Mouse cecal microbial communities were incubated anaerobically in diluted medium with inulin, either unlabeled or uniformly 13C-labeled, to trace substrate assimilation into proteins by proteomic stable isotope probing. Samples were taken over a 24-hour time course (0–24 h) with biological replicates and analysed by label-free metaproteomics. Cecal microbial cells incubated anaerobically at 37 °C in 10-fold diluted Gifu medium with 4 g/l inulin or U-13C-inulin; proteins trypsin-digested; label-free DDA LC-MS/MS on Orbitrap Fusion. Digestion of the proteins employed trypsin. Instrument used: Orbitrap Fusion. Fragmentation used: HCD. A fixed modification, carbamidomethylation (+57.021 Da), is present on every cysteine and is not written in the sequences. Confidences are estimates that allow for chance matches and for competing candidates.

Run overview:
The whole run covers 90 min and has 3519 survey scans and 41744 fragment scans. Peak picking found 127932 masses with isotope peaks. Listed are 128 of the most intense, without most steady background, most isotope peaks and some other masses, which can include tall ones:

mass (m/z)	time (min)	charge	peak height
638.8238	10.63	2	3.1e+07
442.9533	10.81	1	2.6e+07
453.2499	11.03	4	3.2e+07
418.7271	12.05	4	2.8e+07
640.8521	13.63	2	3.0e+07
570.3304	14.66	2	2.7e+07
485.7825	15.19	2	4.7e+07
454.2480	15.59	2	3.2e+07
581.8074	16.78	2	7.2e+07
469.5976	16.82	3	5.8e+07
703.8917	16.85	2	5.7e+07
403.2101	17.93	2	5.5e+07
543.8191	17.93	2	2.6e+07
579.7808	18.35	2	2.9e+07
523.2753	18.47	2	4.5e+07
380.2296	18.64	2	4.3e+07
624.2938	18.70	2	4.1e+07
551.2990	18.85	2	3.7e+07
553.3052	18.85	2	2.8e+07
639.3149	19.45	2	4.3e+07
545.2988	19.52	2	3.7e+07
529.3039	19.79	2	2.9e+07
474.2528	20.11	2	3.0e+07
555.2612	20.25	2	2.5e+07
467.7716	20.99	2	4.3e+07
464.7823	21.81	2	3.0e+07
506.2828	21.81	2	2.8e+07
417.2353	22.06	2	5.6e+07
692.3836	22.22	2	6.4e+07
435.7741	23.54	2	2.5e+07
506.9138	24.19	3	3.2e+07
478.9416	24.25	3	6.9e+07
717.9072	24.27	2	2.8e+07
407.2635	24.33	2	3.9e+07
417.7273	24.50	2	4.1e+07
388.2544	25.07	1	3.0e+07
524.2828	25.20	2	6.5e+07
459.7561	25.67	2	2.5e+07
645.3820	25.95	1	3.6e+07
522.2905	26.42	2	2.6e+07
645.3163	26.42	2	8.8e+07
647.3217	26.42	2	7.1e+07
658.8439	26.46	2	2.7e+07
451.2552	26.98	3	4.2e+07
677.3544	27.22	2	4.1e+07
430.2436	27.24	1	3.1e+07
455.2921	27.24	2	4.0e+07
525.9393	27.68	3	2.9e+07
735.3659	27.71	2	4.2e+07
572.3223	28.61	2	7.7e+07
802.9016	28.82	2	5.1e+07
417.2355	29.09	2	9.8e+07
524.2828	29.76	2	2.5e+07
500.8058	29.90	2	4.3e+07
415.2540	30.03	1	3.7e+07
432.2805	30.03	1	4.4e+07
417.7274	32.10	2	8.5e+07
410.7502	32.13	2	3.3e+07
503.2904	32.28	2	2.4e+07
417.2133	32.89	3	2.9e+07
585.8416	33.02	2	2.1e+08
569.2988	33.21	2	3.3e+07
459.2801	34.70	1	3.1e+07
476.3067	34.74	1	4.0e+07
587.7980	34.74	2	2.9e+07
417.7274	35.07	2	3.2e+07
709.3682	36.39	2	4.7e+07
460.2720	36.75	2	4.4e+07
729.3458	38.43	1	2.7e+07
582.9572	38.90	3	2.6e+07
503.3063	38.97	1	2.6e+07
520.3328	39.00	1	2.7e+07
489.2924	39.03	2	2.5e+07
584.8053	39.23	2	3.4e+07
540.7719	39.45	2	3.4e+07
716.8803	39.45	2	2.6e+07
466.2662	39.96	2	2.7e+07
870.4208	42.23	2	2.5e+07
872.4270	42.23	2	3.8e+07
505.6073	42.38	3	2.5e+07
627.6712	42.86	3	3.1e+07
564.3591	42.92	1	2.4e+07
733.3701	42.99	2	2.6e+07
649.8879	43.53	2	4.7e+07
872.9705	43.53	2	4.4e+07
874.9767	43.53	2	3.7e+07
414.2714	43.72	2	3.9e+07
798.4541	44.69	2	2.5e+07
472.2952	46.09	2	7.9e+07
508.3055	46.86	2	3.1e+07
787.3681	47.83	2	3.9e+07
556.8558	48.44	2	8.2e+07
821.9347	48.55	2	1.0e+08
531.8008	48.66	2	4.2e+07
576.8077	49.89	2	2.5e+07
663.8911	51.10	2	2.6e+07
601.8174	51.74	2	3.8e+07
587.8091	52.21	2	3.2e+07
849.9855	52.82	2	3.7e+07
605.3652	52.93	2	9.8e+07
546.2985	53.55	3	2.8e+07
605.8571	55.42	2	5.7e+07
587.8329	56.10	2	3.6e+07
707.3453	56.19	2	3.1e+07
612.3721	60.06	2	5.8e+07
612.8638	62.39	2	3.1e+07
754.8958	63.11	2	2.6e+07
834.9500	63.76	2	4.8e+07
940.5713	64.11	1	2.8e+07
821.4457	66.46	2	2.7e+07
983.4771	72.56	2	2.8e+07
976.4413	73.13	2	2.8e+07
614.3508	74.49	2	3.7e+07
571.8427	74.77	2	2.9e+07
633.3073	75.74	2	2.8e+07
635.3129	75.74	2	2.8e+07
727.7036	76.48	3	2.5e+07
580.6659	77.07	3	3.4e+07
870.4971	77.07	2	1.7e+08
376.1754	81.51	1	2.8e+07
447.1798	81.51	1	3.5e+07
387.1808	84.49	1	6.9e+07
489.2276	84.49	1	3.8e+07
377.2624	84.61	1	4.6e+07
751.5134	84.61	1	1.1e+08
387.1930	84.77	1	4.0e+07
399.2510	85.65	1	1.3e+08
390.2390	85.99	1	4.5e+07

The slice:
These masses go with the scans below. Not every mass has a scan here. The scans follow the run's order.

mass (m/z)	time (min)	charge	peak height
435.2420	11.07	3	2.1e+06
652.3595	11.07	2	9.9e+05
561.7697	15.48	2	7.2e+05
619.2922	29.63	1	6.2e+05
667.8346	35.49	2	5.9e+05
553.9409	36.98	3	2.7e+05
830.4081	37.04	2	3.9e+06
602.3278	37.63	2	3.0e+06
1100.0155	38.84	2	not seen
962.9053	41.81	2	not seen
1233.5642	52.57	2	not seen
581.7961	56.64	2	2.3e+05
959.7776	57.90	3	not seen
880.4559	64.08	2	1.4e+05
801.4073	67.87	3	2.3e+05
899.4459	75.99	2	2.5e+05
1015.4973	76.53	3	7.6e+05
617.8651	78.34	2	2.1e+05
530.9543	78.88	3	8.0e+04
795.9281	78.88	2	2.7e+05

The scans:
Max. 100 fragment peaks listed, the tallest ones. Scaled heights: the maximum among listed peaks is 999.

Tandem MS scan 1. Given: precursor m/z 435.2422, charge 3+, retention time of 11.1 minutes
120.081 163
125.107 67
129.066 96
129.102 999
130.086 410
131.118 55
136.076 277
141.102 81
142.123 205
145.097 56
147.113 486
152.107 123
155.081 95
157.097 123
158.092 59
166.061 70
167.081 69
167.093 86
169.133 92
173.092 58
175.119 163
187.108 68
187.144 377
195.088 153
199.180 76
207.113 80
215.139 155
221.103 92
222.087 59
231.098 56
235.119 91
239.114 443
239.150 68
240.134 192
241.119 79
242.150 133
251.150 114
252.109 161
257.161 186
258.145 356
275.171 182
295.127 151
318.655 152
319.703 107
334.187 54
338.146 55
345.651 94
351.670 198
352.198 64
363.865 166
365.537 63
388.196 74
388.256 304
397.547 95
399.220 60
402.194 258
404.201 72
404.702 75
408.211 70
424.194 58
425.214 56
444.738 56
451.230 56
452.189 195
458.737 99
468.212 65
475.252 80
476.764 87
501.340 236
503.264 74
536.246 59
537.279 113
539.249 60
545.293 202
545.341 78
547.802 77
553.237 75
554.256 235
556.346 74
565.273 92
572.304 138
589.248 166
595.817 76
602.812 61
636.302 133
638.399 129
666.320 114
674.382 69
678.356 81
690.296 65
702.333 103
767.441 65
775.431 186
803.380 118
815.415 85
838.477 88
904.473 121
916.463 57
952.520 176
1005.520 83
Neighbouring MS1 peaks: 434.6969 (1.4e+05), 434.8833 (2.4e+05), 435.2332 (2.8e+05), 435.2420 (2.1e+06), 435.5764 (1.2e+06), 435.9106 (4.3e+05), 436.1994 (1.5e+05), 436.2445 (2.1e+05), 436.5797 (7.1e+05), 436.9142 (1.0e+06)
Candidate peptides: {"LTHNAEHLLQK": "secure"}
Peak assignments: 147.113 is y1+, 275.171 is y2+, 388.256 is y3+, 501.340 is y4+, 638.399 is y5+, 319.703 is y5++, 767.441 is y6+, 838.477 is y7+, 952.520 is y8+, 476.764 is y8++, 545.293 is y9++, 363.865 is y9+++, 595.817 is y10++, 397.547 is y10+++, 215.139 is b2+, 352.198 is b3+, 537.279 is b5+, 666.320 is b6+, 803.380 is b7+, 402.194 is b7++, 916.463 is b8+, 458.737 is b8++, 129.102 is y1-H2O+, 130.086 is y1-NH3+, 257.161 is y2-H2O+, 258.145 is y2-NH3+, 334.187 is b3-H2O+, 187.144 is a2+, 338.146 is int(AEH), 424.194 is int(THNA), 451.230 is int(AEHL), 452.189 is int(HNAE)
Another precursor seems to contribute: VGAATETELKER, charge 3, m/z 435.23; its peaks: 157.097 is b2+, 175.119 is y1+, 545.341 is y4+, 674.382 is y5+, 775.431 is y6+, 904.473 is y7+, 1005.520 is y8+

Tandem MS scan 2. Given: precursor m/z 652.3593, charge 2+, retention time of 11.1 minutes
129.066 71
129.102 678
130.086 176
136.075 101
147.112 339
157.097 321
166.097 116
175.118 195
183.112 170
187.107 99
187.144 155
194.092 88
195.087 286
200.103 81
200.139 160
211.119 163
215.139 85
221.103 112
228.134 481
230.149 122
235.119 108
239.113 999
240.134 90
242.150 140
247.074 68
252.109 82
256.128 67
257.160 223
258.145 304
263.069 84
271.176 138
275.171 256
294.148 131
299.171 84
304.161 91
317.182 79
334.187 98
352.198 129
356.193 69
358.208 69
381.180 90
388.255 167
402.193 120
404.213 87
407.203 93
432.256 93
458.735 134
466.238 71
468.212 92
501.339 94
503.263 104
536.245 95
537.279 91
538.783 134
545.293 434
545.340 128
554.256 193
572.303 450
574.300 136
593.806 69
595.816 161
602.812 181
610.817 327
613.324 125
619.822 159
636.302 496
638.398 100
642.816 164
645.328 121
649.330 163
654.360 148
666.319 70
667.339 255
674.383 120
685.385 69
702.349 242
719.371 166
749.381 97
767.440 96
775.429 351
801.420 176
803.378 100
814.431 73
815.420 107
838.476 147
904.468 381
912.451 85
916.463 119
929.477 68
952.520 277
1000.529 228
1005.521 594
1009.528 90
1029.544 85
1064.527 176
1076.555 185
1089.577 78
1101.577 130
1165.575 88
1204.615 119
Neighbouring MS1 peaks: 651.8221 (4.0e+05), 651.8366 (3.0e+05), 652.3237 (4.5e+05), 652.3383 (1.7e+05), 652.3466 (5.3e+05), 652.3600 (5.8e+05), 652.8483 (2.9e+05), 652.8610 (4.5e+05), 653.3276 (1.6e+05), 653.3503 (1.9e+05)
Same neutral mass as scan 1, at another charge and at about the same time. The peaks in common include scan 1's y3+, y4+, y5+, y6+, y7+, y8+, y9++ and y10++.
Candidate peptides: {"LTHNAEHLLQK": "secure"}
Peak assignments: 147.112 is y1+, 275.171 is y2+, 388.255 is y3+, 501.339 is y4+, 638.398 is y5+, 767.440 is y6+, 838.476 is y7+, 952.520 is y8+, 1089.577 is y9+, 545.293 is y9++, 595.816 is y10++, 215.139 is b2+, 352.198 is b3+, 466.238 is b4+, 537.279 is b5+, 666.319 is b6+, 803.378 is b7+, 402.193 is b7++, 916.463 is b8+, 458.735 is b8++, 1029.544 is b9+, 129.102 is y1-H2O+, 130.086 is y1-NH3+, 257.160 is y2-H2O+, 258.145 is y2-NH3+, 334.187 is b3-H2O+, 187.144 is a2+
Another precursor seems to contribute: HTSVEIPASSM(ox)K, charge 2, m/z 651.82; its peaks: 239.113 is b2+, 294.148 is y2+, 381.180 is y3+, 468.212 is y4+, 554.256 is b5+, 636.302 is y6+, 667.339 is b6+, 749.381 is y7+, 1064.527 is y10+, 1165.575 is y11+

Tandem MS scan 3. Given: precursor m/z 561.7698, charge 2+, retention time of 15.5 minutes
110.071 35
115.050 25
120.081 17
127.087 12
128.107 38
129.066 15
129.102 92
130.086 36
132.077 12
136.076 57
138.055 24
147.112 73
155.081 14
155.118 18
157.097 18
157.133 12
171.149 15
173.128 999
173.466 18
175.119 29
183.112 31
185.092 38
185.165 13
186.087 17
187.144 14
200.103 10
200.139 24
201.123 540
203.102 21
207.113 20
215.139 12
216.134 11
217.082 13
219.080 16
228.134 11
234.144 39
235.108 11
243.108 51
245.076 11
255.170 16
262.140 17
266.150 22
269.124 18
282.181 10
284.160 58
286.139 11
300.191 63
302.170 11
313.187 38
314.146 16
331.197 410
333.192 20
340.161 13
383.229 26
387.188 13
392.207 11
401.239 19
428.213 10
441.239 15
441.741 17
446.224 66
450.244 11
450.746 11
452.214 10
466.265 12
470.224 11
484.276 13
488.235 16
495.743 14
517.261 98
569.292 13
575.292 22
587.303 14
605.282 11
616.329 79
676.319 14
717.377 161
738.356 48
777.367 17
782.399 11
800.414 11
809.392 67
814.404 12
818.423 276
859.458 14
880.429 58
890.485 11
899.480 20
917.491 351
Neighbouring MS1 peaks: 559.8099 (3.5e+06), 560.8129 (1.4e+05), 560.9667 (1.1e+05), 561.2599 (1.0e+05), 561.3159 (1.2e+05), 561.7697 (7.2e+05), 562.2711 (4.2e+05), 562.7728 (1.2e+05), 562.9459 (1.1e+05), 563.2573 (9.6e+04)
Candidate peptides: {"GGQAAYNQWK": "probable"}
Peak assignments: 147.112 is y1+, 333.192 is y2+, 575.292 is y4+, 738.356 is y5+, 809.392 is y6+, 880.429 is y7+, 115.050 is b2+, 243.108 is b3+, 314.146 is b4+, 129.102 is y1-H2O+, 130.086 is y1-NH3+, 136.076 is Y immonium

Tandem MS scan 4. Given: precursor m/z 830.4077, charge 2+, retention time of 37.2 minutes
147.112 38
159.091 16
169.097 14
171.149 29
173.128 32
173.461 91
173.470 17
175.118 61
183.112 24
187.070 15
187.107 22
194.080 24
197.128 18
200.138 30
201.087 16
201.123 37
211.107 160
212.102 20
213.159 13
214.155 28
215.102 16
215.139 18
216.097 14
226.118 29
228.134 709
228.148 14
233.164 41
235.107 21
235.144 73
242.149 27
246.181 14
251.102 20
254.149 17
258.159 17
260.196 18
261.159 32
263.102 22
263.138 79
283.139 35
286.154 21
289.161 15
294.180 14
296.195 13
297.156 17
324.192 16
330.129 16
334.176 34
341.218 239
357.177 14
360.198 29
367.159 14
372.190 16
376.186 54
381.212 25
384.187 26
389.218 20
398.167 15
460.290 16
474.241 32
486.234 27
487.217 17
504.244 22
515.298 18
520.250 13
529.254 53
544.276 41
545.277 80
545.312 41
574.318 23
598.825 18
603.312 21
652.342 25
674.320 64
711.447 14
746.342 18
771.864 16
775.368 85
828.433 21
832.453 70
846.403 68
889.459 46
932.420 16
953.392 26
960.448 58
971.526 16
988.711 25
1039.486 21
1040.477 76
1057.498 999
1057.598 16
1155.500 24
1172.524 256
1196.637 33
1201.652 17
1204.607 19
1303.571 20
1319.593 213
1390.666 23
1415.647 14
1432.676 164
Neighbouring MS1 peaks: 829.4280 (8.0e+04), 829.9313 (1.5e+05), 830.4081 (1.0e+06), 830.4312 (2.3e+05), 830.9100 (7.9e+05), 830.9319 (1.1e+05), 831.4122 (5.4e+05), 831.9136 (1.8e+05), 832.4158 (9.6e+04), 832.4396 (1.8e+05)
Candidate peptides: {"VQLFDPNATEANANR": "secure"}
Peak assignments: 175.118 is y1+, 289.161 is y2+, 360.198 is y3+, 474.241 is y4+, 545.277 is y5+, 674.320 is y6+, 775.368 is y7+, 846.403 is y8+, 960.448 is y9+, 1057.498 is y10+, 529.254 is y10++, 1172.524 is y11+, 1319.593 is y12+, 1432.676 is y13+, 228.134 is b2+, 341.218 is b3+, 603.312 is b5+, 1039.486 is y10-H2O+, 1040.477 is y10-NH3+, 520.250 is y10-H2O++, 1155.500 is y11-NH3+, 1415.647 is y13-NH3+, 771.864 is y14-H2O++, 211.107 is b2-NH3+, 324.192 is b3-NH3+, 200.138 is a2+, 201.087 is int(EA), 212.102 is int(PN), 214.155 is int(QL-CO), 233.164 is int(LF-CO), 235.107 is int(FD-CO), 242.149 is int(QL), 261.159 is int(LF), 263.102 is int(FD), 283.139 is int(PNA), 376.186 is int(LFD), 384.187 is int(PNAT), 389.218 is int(QLF), 398.167 is int(DPNA), 504.244 is int(QLFD)

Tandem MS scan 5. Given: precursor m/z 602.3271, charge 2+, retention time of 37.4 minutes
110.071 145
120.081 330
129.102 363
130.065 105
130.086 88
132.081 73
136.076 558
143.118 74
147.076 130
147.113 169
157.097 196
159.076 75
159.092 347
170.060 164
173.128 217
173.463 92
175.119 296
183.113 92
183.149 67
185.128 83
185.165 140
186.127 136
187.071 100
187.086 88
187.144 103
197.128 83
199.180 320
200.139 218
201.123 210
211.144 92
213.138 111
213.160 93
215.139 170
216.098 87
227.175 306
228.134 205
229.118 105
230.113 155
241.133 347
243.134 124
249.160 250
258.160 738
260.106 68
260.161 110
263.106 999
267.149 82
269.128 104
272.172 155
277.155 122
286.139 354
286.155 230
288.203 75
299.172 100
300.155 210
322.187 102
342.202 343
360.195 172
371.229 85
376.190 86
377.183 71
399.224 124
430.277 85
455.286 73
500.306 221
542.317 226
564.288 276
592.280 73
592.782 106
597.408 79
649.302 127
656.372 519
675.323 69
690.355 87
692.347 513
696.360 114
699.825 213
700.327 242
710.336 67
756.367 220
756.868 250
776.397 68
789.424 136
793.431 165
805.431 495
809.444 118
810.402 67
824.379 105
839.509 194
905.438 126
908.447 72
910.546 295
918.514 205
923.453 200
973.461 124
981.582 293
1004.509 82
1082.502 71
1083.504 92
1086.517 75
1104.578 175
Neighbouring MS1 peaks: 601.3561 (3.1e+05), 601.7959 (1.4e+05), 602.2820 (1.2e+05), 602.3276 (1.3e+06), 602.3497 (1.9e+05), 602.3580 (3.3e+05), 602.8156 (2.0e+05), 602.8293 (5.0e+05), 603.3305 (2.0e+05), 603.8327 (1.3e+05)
Candidate peptides: {"VGELLQNQFR": "secure"}
Peak assignments: 175.119 is y1+, 322.187 is y2+, 564.288 is y4+, 692.347 is y5+, 805.431 is y6+, 918.514 is y7+, 1104.578 is y9+, 157.097 is b2+, 286.139 is b3+, 399.224 is b4+, 675.323 is y5-NH3+, 129.102 is a2+, 371.229 is a4+, 120.081 is F immonium

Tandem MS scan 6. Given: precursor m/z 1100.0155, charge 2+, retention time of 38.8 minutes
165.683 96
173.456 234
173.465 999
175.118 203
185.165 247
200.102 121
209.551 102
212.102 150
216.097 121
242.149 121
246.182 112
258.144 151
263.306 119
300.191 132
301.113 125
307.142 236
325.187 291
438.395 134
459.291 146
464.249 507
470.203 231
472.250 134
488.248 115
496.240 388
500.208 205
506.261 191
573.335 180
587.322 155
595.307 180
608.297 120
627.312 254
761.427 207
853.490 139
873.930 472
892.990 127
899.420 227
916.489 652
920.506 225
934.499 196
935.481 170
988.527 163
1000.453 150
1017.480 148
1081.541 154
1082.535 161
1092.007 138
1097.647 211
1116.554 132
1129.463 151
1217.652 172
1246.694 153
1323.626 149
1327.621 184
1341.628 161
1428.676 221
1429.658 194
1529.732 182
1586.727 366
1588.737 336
Candidate peptides: {"AQGNEIGTSLVDDSKVDYCK": "secure"}
Peak assignments: 307.142 is y2+, 470.203 is y3+, 899.420 is y7+, 1129.463 is y9+, 1341.628 is y11+, 1428.676 is y12+, 1529.732 is y13+, 1586.727 is y14+, 1000.453 is y18++, 200.102 is b2+, 500.208 is b5+, 1323.626 is y11-H2O+

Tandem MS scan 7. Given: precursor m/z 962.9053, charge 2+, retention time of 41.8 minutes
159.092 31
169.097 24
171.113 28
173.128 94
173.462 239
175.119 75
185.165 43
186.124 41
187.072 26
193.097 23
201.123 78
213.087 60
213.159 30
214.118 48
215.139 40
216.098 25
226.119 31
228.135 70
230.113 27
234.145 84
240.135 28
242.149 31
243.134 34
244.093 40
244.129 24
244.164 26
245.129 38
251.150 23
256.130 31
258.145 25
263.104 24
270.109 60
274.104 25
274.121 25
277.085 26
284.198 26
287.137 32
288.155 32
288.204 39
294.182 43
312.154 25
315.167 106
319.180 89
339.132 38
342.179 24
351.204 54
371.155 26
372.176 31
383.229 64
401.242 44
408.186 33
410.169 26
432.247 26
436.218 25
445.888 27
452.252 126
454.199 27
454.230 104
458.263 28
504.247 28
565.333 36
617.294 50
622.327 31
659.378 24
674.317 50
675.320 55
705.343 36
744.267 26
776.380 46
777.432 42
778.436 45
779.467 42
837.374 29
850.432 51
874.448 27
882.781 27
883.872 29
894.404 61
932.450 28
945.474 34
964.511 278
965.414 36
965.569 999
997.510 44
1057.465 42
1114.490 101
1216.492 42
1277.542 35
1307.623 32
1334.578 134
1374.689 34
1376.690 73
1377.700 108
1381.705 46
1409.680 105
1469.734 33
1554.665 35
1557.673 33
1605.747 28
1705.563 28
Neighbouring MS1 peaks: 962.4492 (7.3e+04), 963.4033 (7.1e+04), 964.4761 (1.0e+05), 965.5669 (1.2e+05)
Candidate peptides: {"TGPDGYGYGYGYGYGYSK": "secure"}
Peak assignments: 234.145 is y2+, 454.230 is y4+, 617.294 is y5+, 674.317 is y6+, 837.374 is y7+, 894.404 is y8+, 1057.465 is y9+, 1114.490 is y10+, 1277.542 is y11+, 1334.578 is y12+, 1554.665 is y14+, 883.872 is y16++, 256.130 is b3+, 371.155 is b4+, 436.218 is y4-H2O+, 410.169 is b5-H2O+, 228.135 is a3+

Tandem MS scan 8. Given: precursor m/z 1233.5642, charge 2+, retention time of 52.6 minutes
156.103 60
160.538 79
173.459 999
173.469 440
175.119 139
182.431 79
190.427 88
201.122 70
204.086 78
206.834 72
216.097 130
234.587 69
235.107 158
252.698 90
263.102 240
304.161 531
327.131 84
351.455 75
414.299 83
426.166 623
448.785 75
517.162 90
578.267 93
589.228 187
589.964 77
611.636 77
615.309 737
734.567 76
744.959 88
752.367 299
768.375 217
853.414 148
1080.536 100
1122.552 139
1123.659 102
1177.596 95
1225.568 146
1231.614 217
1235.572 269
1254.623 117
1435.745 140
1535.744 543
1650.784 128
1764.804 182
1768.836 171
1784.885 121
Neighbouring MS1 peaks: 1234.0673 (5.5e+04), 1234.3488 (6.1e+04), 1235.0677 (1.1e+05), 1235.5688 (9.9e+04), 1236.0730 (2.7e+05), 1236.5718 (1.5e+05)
Candidate peptides: {"DFYYINDPTQENLTHPVDER": "secure"}
Peak assignments: 175.119 is y1+, 304.161 is y2+, 615.309 is y5+, 752.367 is y6+, 853.414 is y7+, 1080.536 is y9+, 1535.744 is y13+, 768.375 is y13++, 1764.804 is y15+, 263.102 is b2+, 426.166 is b3+, 589.228 is b4+, 235.107 is a2+, 327.131 is int(YY)

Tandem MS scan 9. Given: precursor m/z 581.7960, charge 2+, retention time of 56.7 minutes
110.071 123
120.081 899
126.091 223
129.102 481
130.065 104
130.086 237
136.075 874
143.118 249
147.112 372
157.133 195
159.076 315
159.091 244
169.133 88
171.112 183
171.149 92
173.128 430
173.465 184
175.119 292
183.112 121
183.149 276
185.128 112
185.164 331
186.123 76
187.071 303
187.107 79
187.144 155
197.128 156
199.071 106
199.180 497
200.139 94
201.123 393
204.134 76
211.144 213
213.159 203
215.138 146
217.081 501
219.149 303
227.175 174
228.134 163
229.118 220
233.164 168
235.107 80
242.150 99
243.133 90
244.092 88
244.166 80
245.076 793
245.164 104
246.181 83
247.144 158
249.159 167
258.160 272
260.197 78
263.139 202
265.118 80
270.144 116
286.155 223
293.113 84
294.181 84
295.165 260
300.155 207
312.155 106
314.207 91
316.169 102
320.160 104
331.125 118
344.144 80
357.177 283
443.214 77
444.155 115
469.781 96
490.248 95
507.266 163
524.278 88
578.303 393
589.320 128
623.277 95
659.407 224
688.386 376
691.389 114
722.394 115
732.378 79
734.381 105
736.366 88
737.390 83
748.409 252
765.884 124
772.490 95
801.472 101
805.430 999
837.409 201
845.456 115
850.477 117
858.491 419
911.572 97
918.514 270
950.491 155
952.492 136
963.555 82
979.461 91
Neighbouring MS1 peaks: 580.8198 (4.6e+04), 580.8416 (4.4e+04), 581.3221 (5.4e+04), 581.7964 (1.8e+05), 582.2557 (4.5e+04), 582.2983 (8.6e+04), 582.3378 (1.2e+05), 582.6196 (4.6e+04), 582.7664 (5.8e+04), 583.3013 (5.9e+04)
Candidate peptides: {"DELGGLANAFR": "secure"}
Peak assignments: 175.119 is y1+, 507.266 is y4+, 578.303 is y5+, 691.389 is y6+, 748.409 is y7+, 805.430 is y8+, 918.514 is y9+, 524.278 is y10++, 245.076 is b2+, 217.081 is a2+, 228.134 is int(LGG), 242.150 is int(GLA), 300.155 is int(ELG), 357.177 is int(ELGG), 120.081 is F immonium

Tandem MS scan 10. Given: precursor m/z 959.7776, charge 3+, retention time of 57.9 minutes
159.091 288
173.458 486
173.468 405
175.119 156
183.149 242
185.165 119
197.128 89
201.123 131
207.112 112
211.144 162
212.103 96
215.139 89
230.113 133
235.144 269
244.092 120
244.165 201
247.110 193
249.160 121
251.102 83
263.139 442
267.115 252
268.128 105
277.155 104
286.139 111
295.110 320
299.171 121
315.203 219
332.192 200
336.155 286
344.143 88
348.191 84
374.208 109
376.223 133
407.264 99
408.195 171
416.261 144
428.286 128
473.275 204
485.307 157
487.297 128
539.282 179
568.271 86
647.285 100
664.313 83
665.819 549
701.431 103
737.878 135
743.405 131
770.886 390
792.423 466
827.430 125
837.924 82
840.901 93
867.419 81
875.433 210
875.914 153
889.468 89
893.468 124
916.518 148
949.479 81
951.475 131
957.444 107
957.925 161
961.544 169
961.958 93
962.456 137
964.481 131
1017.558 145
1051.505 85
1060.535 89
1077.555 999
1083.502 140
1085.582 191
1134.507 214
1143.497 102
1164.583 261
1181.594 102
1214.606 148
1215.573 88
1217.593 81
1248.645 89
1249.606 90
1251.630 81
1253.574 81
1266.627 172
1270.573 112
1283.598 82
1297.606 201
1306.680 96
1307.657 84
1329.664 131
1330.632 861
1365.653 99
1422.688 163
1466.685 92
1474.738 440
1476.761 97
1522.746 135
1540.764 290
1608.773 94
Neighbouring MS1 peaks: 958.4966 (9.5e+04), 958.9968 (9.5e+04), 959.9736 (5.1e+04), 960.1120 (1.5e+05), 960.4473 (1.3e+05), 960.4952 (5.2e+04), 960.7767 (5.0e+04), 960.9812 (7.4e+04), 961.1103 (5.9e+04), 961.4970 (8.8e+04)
Candidate peptides: {"MYIANATGCSSIWGNSSPSTPYTVNKA": "secure"}
Peak assignments: 332.192 is y3+, 348.191 is y6++, 792.423 is y7+, 893.468 is y8+, 1077.555 is y10+, 539.282 is y10++, 1164.583 is y11+, 1251.630 is y12+, 1365.653 is y13+, 1422.688 is y14+, 1608.773 is y15+, 295.110 is b2+, 408.195 is b3+, 664.313 is b6+, 201.123 is y2-NH3+, 1060.535 is y10-NH3+, 1134.507 is y22-NH3++, 1283.598 is y25-NH3++, 647.285 is b6-NH3+, 267.115 is a2+, 212.103 is int(ATG-H2O), 230.113 is int(ATG), 268.128 is int(PST-H2O), 286.139 is int(PST), 299.171 is int(IAN), 159.091 is W immonium

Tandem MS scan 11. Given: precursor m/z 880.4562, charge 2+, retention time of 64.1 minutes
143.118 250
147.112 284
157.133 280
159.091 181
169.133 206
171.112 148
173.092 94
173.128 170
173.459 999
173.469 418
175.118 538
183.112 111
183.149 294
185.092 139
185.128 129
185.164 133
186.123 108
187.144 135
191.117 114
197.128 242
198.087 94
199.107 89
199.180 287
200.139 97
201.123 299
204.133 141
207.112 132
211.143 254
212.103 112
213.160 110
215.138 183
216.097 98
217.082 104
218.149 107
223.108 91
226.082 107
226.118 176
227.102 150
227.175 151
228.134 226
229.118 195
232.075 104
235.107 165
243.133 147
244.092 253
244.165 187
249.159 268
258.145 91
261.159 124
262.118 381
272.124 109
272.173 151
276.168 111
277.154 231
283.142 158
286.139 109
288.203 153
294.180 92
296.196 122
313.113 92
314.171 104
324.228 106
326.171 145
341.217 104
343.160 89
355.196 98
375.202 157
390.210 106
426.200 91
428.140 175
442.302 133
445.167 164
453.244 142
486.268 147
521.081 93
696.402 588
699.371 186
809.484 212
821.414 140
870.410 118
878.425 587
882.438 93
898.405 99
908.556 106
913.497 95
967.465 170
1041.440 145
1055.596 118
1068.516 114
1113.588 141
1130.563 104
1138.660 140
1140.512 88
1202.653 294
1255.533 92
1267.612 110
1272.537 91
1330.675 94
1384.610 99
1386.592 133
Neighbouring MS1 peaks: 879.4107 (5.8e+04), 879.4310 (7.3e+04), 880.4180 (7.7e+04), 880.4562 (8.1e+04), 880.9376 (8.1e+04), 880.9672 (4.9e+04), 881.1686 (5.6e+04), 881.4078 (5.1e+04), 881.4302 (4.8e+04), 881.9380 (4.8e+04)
Candidate peptides: {"NSQDIFM(ox)VLPINQPK": "probable"}
Peak assignments: 147.112 is y1+, 244.165 is y2+, 486.268 is y4+, 696.402 is y6+, 809.484 is y7+, 908.556 is y8+, 1055.596 is y9+, 1202.653 is y10+, 445.167 is b4+, 355.196 is y3-NH3+, 1138.660 is y10-CH4SO+, 313.113 is b3-NH3+, 428.140 is b4-NH3+

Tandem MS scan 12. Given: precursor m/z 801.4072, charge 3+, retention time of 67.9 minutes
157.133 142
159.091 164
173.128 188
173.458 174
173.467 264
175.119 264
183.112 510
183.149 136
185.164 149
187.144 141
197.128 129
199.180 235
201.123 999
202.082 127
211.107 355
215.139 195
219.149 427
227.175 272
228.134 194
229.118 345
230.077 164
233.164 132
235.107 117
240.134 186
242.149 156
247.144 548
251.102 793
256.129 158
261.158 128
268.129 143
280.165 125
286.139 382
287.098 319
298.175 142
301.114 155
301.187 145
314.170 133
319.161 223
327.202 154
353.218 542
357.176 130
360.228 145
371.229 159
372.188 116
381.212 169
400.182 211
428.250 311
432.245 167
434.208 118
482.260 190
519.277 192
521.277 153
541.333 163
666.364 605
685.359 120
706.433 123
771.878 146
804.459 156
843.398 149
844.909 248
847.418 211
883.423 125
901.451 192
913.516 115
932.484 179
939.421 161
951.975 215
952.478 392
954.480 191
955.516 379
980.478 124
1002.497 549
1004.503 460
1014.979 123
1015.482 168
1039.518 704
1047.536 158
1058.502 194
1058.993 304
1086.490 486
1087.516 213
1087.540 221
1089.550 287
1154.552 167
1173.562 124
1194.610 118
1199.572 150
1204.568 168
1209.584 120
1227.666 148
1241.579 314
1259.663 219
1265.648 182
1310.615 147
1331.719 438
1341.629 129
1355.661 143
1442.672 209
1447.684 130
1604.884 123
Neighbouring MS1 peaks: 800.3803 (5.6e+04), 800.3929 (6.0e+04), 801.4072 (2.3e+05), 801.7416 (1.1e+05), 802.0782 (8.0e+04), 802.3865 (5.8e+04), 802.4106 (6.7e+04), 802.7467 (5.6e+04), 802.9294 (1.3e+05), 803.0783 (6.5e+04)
Candidate peptides: {"EVGITTLFVTHDQEEALSIGDK": "secure"}
Peak assignments: 319.161 is y3+, 432.245 is y4+, 519.277 is y5+, 1089.550 is y10+, 1204.568 is y11+, 1341.629 is y12+, 1442.672 is y13+, 844.909 is y15++, 901.451 is y16++, 951.975 is y17++, 1002.497 is y18++, 229.118 is b2+, 286.139 is b3+, 211.107 is b2-H2O+, 268.129 is b3-H2O+, 381.212 is b4-H2O+, 482.260 is b5-H2O+, 201.123 is a2+, 314.170 is int(EAL), 360.228 is int(LFV), 371.229 is int(VGIT), 952.478 is y17++ M+1

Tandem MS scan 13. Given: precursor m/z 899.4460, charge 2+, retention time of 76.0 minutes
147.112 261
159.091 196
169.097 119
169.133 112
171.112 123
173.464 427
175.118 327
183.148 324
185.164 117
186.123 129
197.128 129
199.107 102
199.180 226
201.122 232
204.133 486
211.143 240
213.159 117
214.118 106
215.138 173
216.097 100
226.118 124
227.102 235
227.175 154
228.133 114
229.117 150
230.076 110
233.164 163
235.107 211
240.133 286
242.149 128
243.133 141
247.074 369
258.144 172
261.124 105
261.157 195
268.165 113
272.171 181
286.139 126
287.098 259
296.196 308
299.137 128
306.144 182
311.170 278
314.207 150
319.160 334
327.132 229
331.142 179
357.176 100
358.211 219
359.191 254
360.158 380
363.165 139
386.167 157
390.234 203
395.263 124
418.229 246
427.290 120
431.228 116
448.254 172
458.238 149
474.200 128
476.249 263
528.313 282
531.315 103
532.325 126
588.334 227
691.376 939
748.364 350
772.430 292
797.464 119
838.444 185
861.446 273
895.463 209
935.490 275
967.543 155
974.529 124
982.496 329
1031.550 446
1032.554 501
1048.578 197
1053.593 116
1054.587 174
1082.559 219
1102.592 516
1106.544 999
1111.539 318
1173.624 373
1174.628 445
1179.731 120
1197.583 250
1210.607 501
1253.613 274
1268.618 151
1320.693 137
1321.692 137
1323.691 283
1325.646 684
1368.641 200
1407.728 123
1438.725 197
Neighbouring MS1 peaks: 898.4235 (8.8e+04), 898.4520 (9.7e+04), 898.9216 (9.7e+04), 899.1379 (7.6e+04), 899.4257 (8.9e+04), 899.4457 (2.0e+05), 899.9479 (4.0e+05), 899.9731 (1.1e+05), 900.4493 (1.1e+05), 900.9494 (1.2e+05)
Candidate peptides: {"MDILGADFYGAVEQIR": "probable"}
Peak assignments: 175.118 is y1+, 772.430 is y7+, 935.490 is y8+, 1082.559 is y9+, 1197.583 is y10+, 1268.618 is y11+, 1325.646 is y12+, 1438.725 is y13+, 247.074 is b2+, 360.158 is b3+

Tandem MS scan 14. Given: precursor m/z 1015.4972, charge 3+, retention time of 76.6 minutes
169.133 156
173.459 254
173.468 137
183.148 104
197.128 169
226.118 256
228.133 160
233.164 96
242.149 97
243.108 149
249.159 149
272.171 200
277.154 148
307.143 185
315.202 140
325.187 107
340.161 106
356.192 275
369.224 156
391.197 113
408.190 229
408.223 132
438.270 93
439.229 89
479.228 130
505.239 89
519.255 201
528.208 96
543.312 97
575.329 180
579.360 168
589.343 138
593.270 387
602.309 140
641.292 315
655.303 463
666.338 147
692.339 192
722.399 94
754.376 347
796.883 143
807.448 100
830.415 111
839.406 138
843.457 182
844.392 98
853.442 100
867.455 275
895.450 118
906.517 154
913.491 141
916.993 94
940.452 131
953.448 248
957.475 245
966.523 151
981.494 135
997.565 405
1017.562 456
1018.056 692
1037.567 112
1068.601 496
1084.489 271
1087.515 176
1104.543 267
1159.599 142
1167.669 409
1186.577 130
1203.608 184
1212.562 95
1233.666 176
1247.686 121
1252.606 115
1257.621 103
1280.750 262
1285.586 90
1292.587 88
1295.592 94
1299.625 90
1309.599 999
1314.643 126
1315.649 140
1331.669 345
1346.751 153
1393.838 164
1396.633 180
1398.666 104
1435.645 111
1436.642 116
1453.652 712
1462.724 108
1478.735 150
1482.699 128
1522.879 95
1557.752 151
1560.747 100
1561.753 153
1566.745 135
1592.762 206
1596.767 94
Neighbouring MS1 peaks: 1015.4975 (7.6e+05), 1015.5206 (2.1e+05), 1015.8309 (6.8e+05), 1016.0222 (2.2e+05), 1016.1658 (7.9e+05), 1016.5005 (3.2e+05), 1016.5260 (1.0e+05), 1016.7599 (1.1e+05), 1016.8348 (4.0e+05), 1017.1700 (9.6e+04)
Candidate peptides: {"LYNQPNNLFVAGFIGSPQMNFVNATCK": "secure"}
Peak assignments: 307.143 is y2+, 408.190 is y3+, 479.228 is y4+, 593.270 is y5+, 692.339 is y6+, 839.406 is y7+, 953.448 is y8+, 1084.489 is y9+, 1309.599 is y11+, 655.303 is y11++, 1396.633 is y12+, 1453.652 is y13+, 1566.745 is y14+, 277.154 is b2+, 391.197 is b3+, 519.255 is b4+, 844.392 is b7+, 957.475 is b8+, 1104.543 is b9+, 1203.608 is b10+, 1331.669 is b12+, 1478.735 is b13+, 1435.645 is y13-H2O+, 940.452 is b8-NH3+, 1087.515 is b9-NH3+, 1186.577 is b10-NH3+, 1257.621 is b11-NH3+, 1314.643 is b12-NH3+, 249.159 is a2+, 228.133 is int(VAG), 340.161 is int(NQP), 439.229 is int(PNNL), 1315.649 is b12-NH3+ M+1, 1436.642 is y13-H2O+ M+1

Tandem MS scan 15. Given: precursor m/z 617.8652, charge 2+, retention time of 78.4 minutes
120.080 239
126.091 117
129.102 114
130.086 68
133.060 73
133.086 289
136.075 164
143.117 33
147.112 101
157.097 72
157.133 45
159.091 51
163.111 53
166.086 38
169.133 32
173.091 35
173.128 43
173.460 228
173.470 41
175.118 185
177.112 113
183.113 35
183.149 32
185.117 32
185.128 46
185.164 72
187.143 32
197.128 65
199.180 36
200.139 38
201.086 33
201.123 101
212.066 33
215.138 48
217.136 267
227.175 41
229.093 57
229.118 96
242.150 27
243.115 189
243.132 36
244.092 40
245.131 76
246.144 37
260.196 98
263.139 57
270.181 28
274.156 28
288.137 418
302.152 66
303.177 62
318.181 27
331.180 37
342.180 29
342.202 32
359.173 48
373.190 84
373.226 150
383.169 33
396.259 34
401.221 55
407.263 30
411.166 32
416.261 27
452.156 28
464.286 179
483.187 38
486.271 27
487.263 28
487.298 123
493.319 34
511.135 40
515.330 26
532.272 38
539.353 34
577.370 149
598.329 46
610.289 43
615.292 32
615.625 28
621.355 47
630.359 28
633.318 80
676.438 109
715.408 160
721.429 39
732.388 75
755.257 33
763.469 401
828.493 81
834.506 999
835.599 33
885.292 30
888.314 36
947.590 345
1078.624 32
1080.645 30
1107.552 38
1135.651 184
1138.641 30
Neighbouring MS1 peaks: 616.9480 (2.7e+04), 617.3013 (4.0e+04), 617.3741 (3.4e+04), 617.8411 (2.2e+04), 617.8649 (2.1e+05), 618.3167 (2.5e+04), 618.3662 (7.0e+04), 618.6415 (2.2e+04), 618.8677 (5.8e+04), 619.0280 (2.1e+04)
Candidate peptides: {"VGMIASVLGFLK": "secure"}
Peak assignments: 147.112 is y1+, 260.196 is y2+, 407.263 is y3+, 464.286 is y4+, 577.370 is y5+, 676.438 is y6+, 763.469 is y7+, 834.506 is y8+, 947.590 is y9+, 1078.624 is y10+, 1135.651 is y11+, 157.097 is b2+, 288.137 is b3+, 401.221 is b4+, 130.086 is y1-NH3+, 129.102 is a2+, 373.226 is a4+, 157.133 is int(IA-CO), 185.128 is int(IA), 217.136 is int(MI-CO), 245.131 is int(MI), 270.181 is int(VLG), 302.152 is int(GMI), 318.181 is int(LGF), 373.190 is int(GMIA), 120.080 is F immonium

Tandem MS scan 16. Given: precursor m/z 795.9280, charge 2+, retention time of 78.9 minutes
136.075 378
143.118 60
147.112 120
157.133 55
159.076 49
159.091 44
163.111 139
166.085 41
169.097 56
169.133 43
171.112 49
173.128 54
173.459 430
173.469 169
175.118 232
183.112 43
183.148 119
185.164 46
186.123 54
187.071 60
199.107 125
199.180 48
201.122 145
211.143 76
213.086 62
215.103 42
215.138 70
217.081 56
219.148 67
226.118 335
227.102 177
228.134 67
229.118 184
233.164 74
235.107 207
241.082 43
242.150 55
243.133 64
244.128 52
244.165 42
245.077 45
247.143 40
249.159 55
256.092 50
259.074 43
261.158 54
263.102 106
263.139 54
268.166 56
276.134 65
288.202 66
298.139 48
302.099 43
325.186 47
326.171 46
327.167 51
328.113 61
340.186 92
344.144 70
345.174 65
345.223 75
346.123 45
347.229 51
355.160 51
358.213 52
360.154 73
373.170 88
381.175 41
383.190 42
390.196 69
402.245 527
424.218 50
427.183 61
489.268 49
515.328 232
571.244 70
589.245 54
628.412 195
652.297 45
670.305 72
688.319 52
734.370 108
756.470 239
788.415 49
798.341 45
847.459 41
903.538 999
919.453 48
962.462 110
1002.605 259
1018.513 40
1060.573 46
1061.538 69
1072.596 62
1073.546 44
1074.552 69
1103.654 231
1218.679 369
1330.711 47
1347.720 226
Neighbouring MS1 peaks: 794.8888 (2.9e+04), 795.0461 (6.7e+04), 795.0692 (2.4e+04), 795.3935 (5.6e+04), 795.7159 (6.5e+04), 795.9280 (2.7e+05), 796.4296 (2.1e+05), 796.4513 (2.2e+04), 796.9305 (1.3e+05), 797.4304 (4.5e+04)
Candidate peptides: {"GSVEDTVFQLIGGIR": "secure"}
Peak assignments: 175.118 is y1+, 288.202 is y2+, 345.223 is y3+, 402.245 is y4+, 515.328 is y5+, 628.412 is y6+, 756.470 is y7+, 903.538 is y8+, 1002.605 is y9+, 1103.654 is y10+, 1218.679 is y11+, 1347.720 is y12+, 244.128 is b3+, 373.170 is b4+, 589.245 is b6+, 688.319 is b7+, 226.118 is b3-H2O+, 355.160 is b4-H2O+, 670.305 is b7-H2O+, 345.174 is a4+, 143.118 is int(IG-CO), 171.112 is int(IG), 173.128 is int(TV-CO), 183.112 is int(TV-H2O), 201.122 is int(TV), 217.081 is int(DT), 219.148 is int(VF-CO), 228.134 is int(IGG), 229.118 is int(VE), 242.150 is int(QL), 245.077 is int(ED), 247.143 is int(VF), 276.134 is int(FQ), 328.113 is int(EDT-H2O), 344.144 is int(VED), 346.123 is int(EDT)

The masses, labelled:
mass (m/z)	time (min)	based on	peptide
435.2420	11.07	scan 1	LTHNAEHLLQK
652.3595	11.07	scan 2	LTHNAEHLLQK
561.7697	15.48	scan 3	GGQAAYNQWK
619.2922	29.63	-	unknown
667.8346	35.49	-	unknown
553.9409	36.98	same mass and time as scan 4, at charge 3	VQLFDPNATEANANR
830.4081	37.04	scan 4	VQLFDPNATEANANR
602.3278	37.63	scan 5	VGELLQNQFR
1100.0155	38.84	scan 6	AQGNEIGTSLVDDSKVDYCK
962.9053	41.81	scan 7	TGPDGYGYGYGYGYGYSK
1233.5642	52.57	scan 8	DFYYINDPTQENLTHPVDER
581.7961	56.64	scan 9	DELGGLANAFR
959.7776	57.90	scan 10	MYIANATGCSSIWGNSSPSTPYTVNKA
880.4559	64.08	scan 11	NSQDIFM(ox)VLPINQPK
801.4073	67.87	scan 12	EVGITTLFVTHDQEEALSIGDK
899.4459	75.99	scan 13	MDILGADFYGAVEQIR
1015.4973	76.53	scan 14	LYNQPNNLFVAGFIGSPQMNFVNATCK
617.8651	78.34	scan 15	VGMIASVLGFLK
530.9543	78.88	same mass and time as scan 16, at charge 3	GSVEDTVFQLIGGIR
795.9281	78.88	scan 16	GSVEDTVFQLIGGIR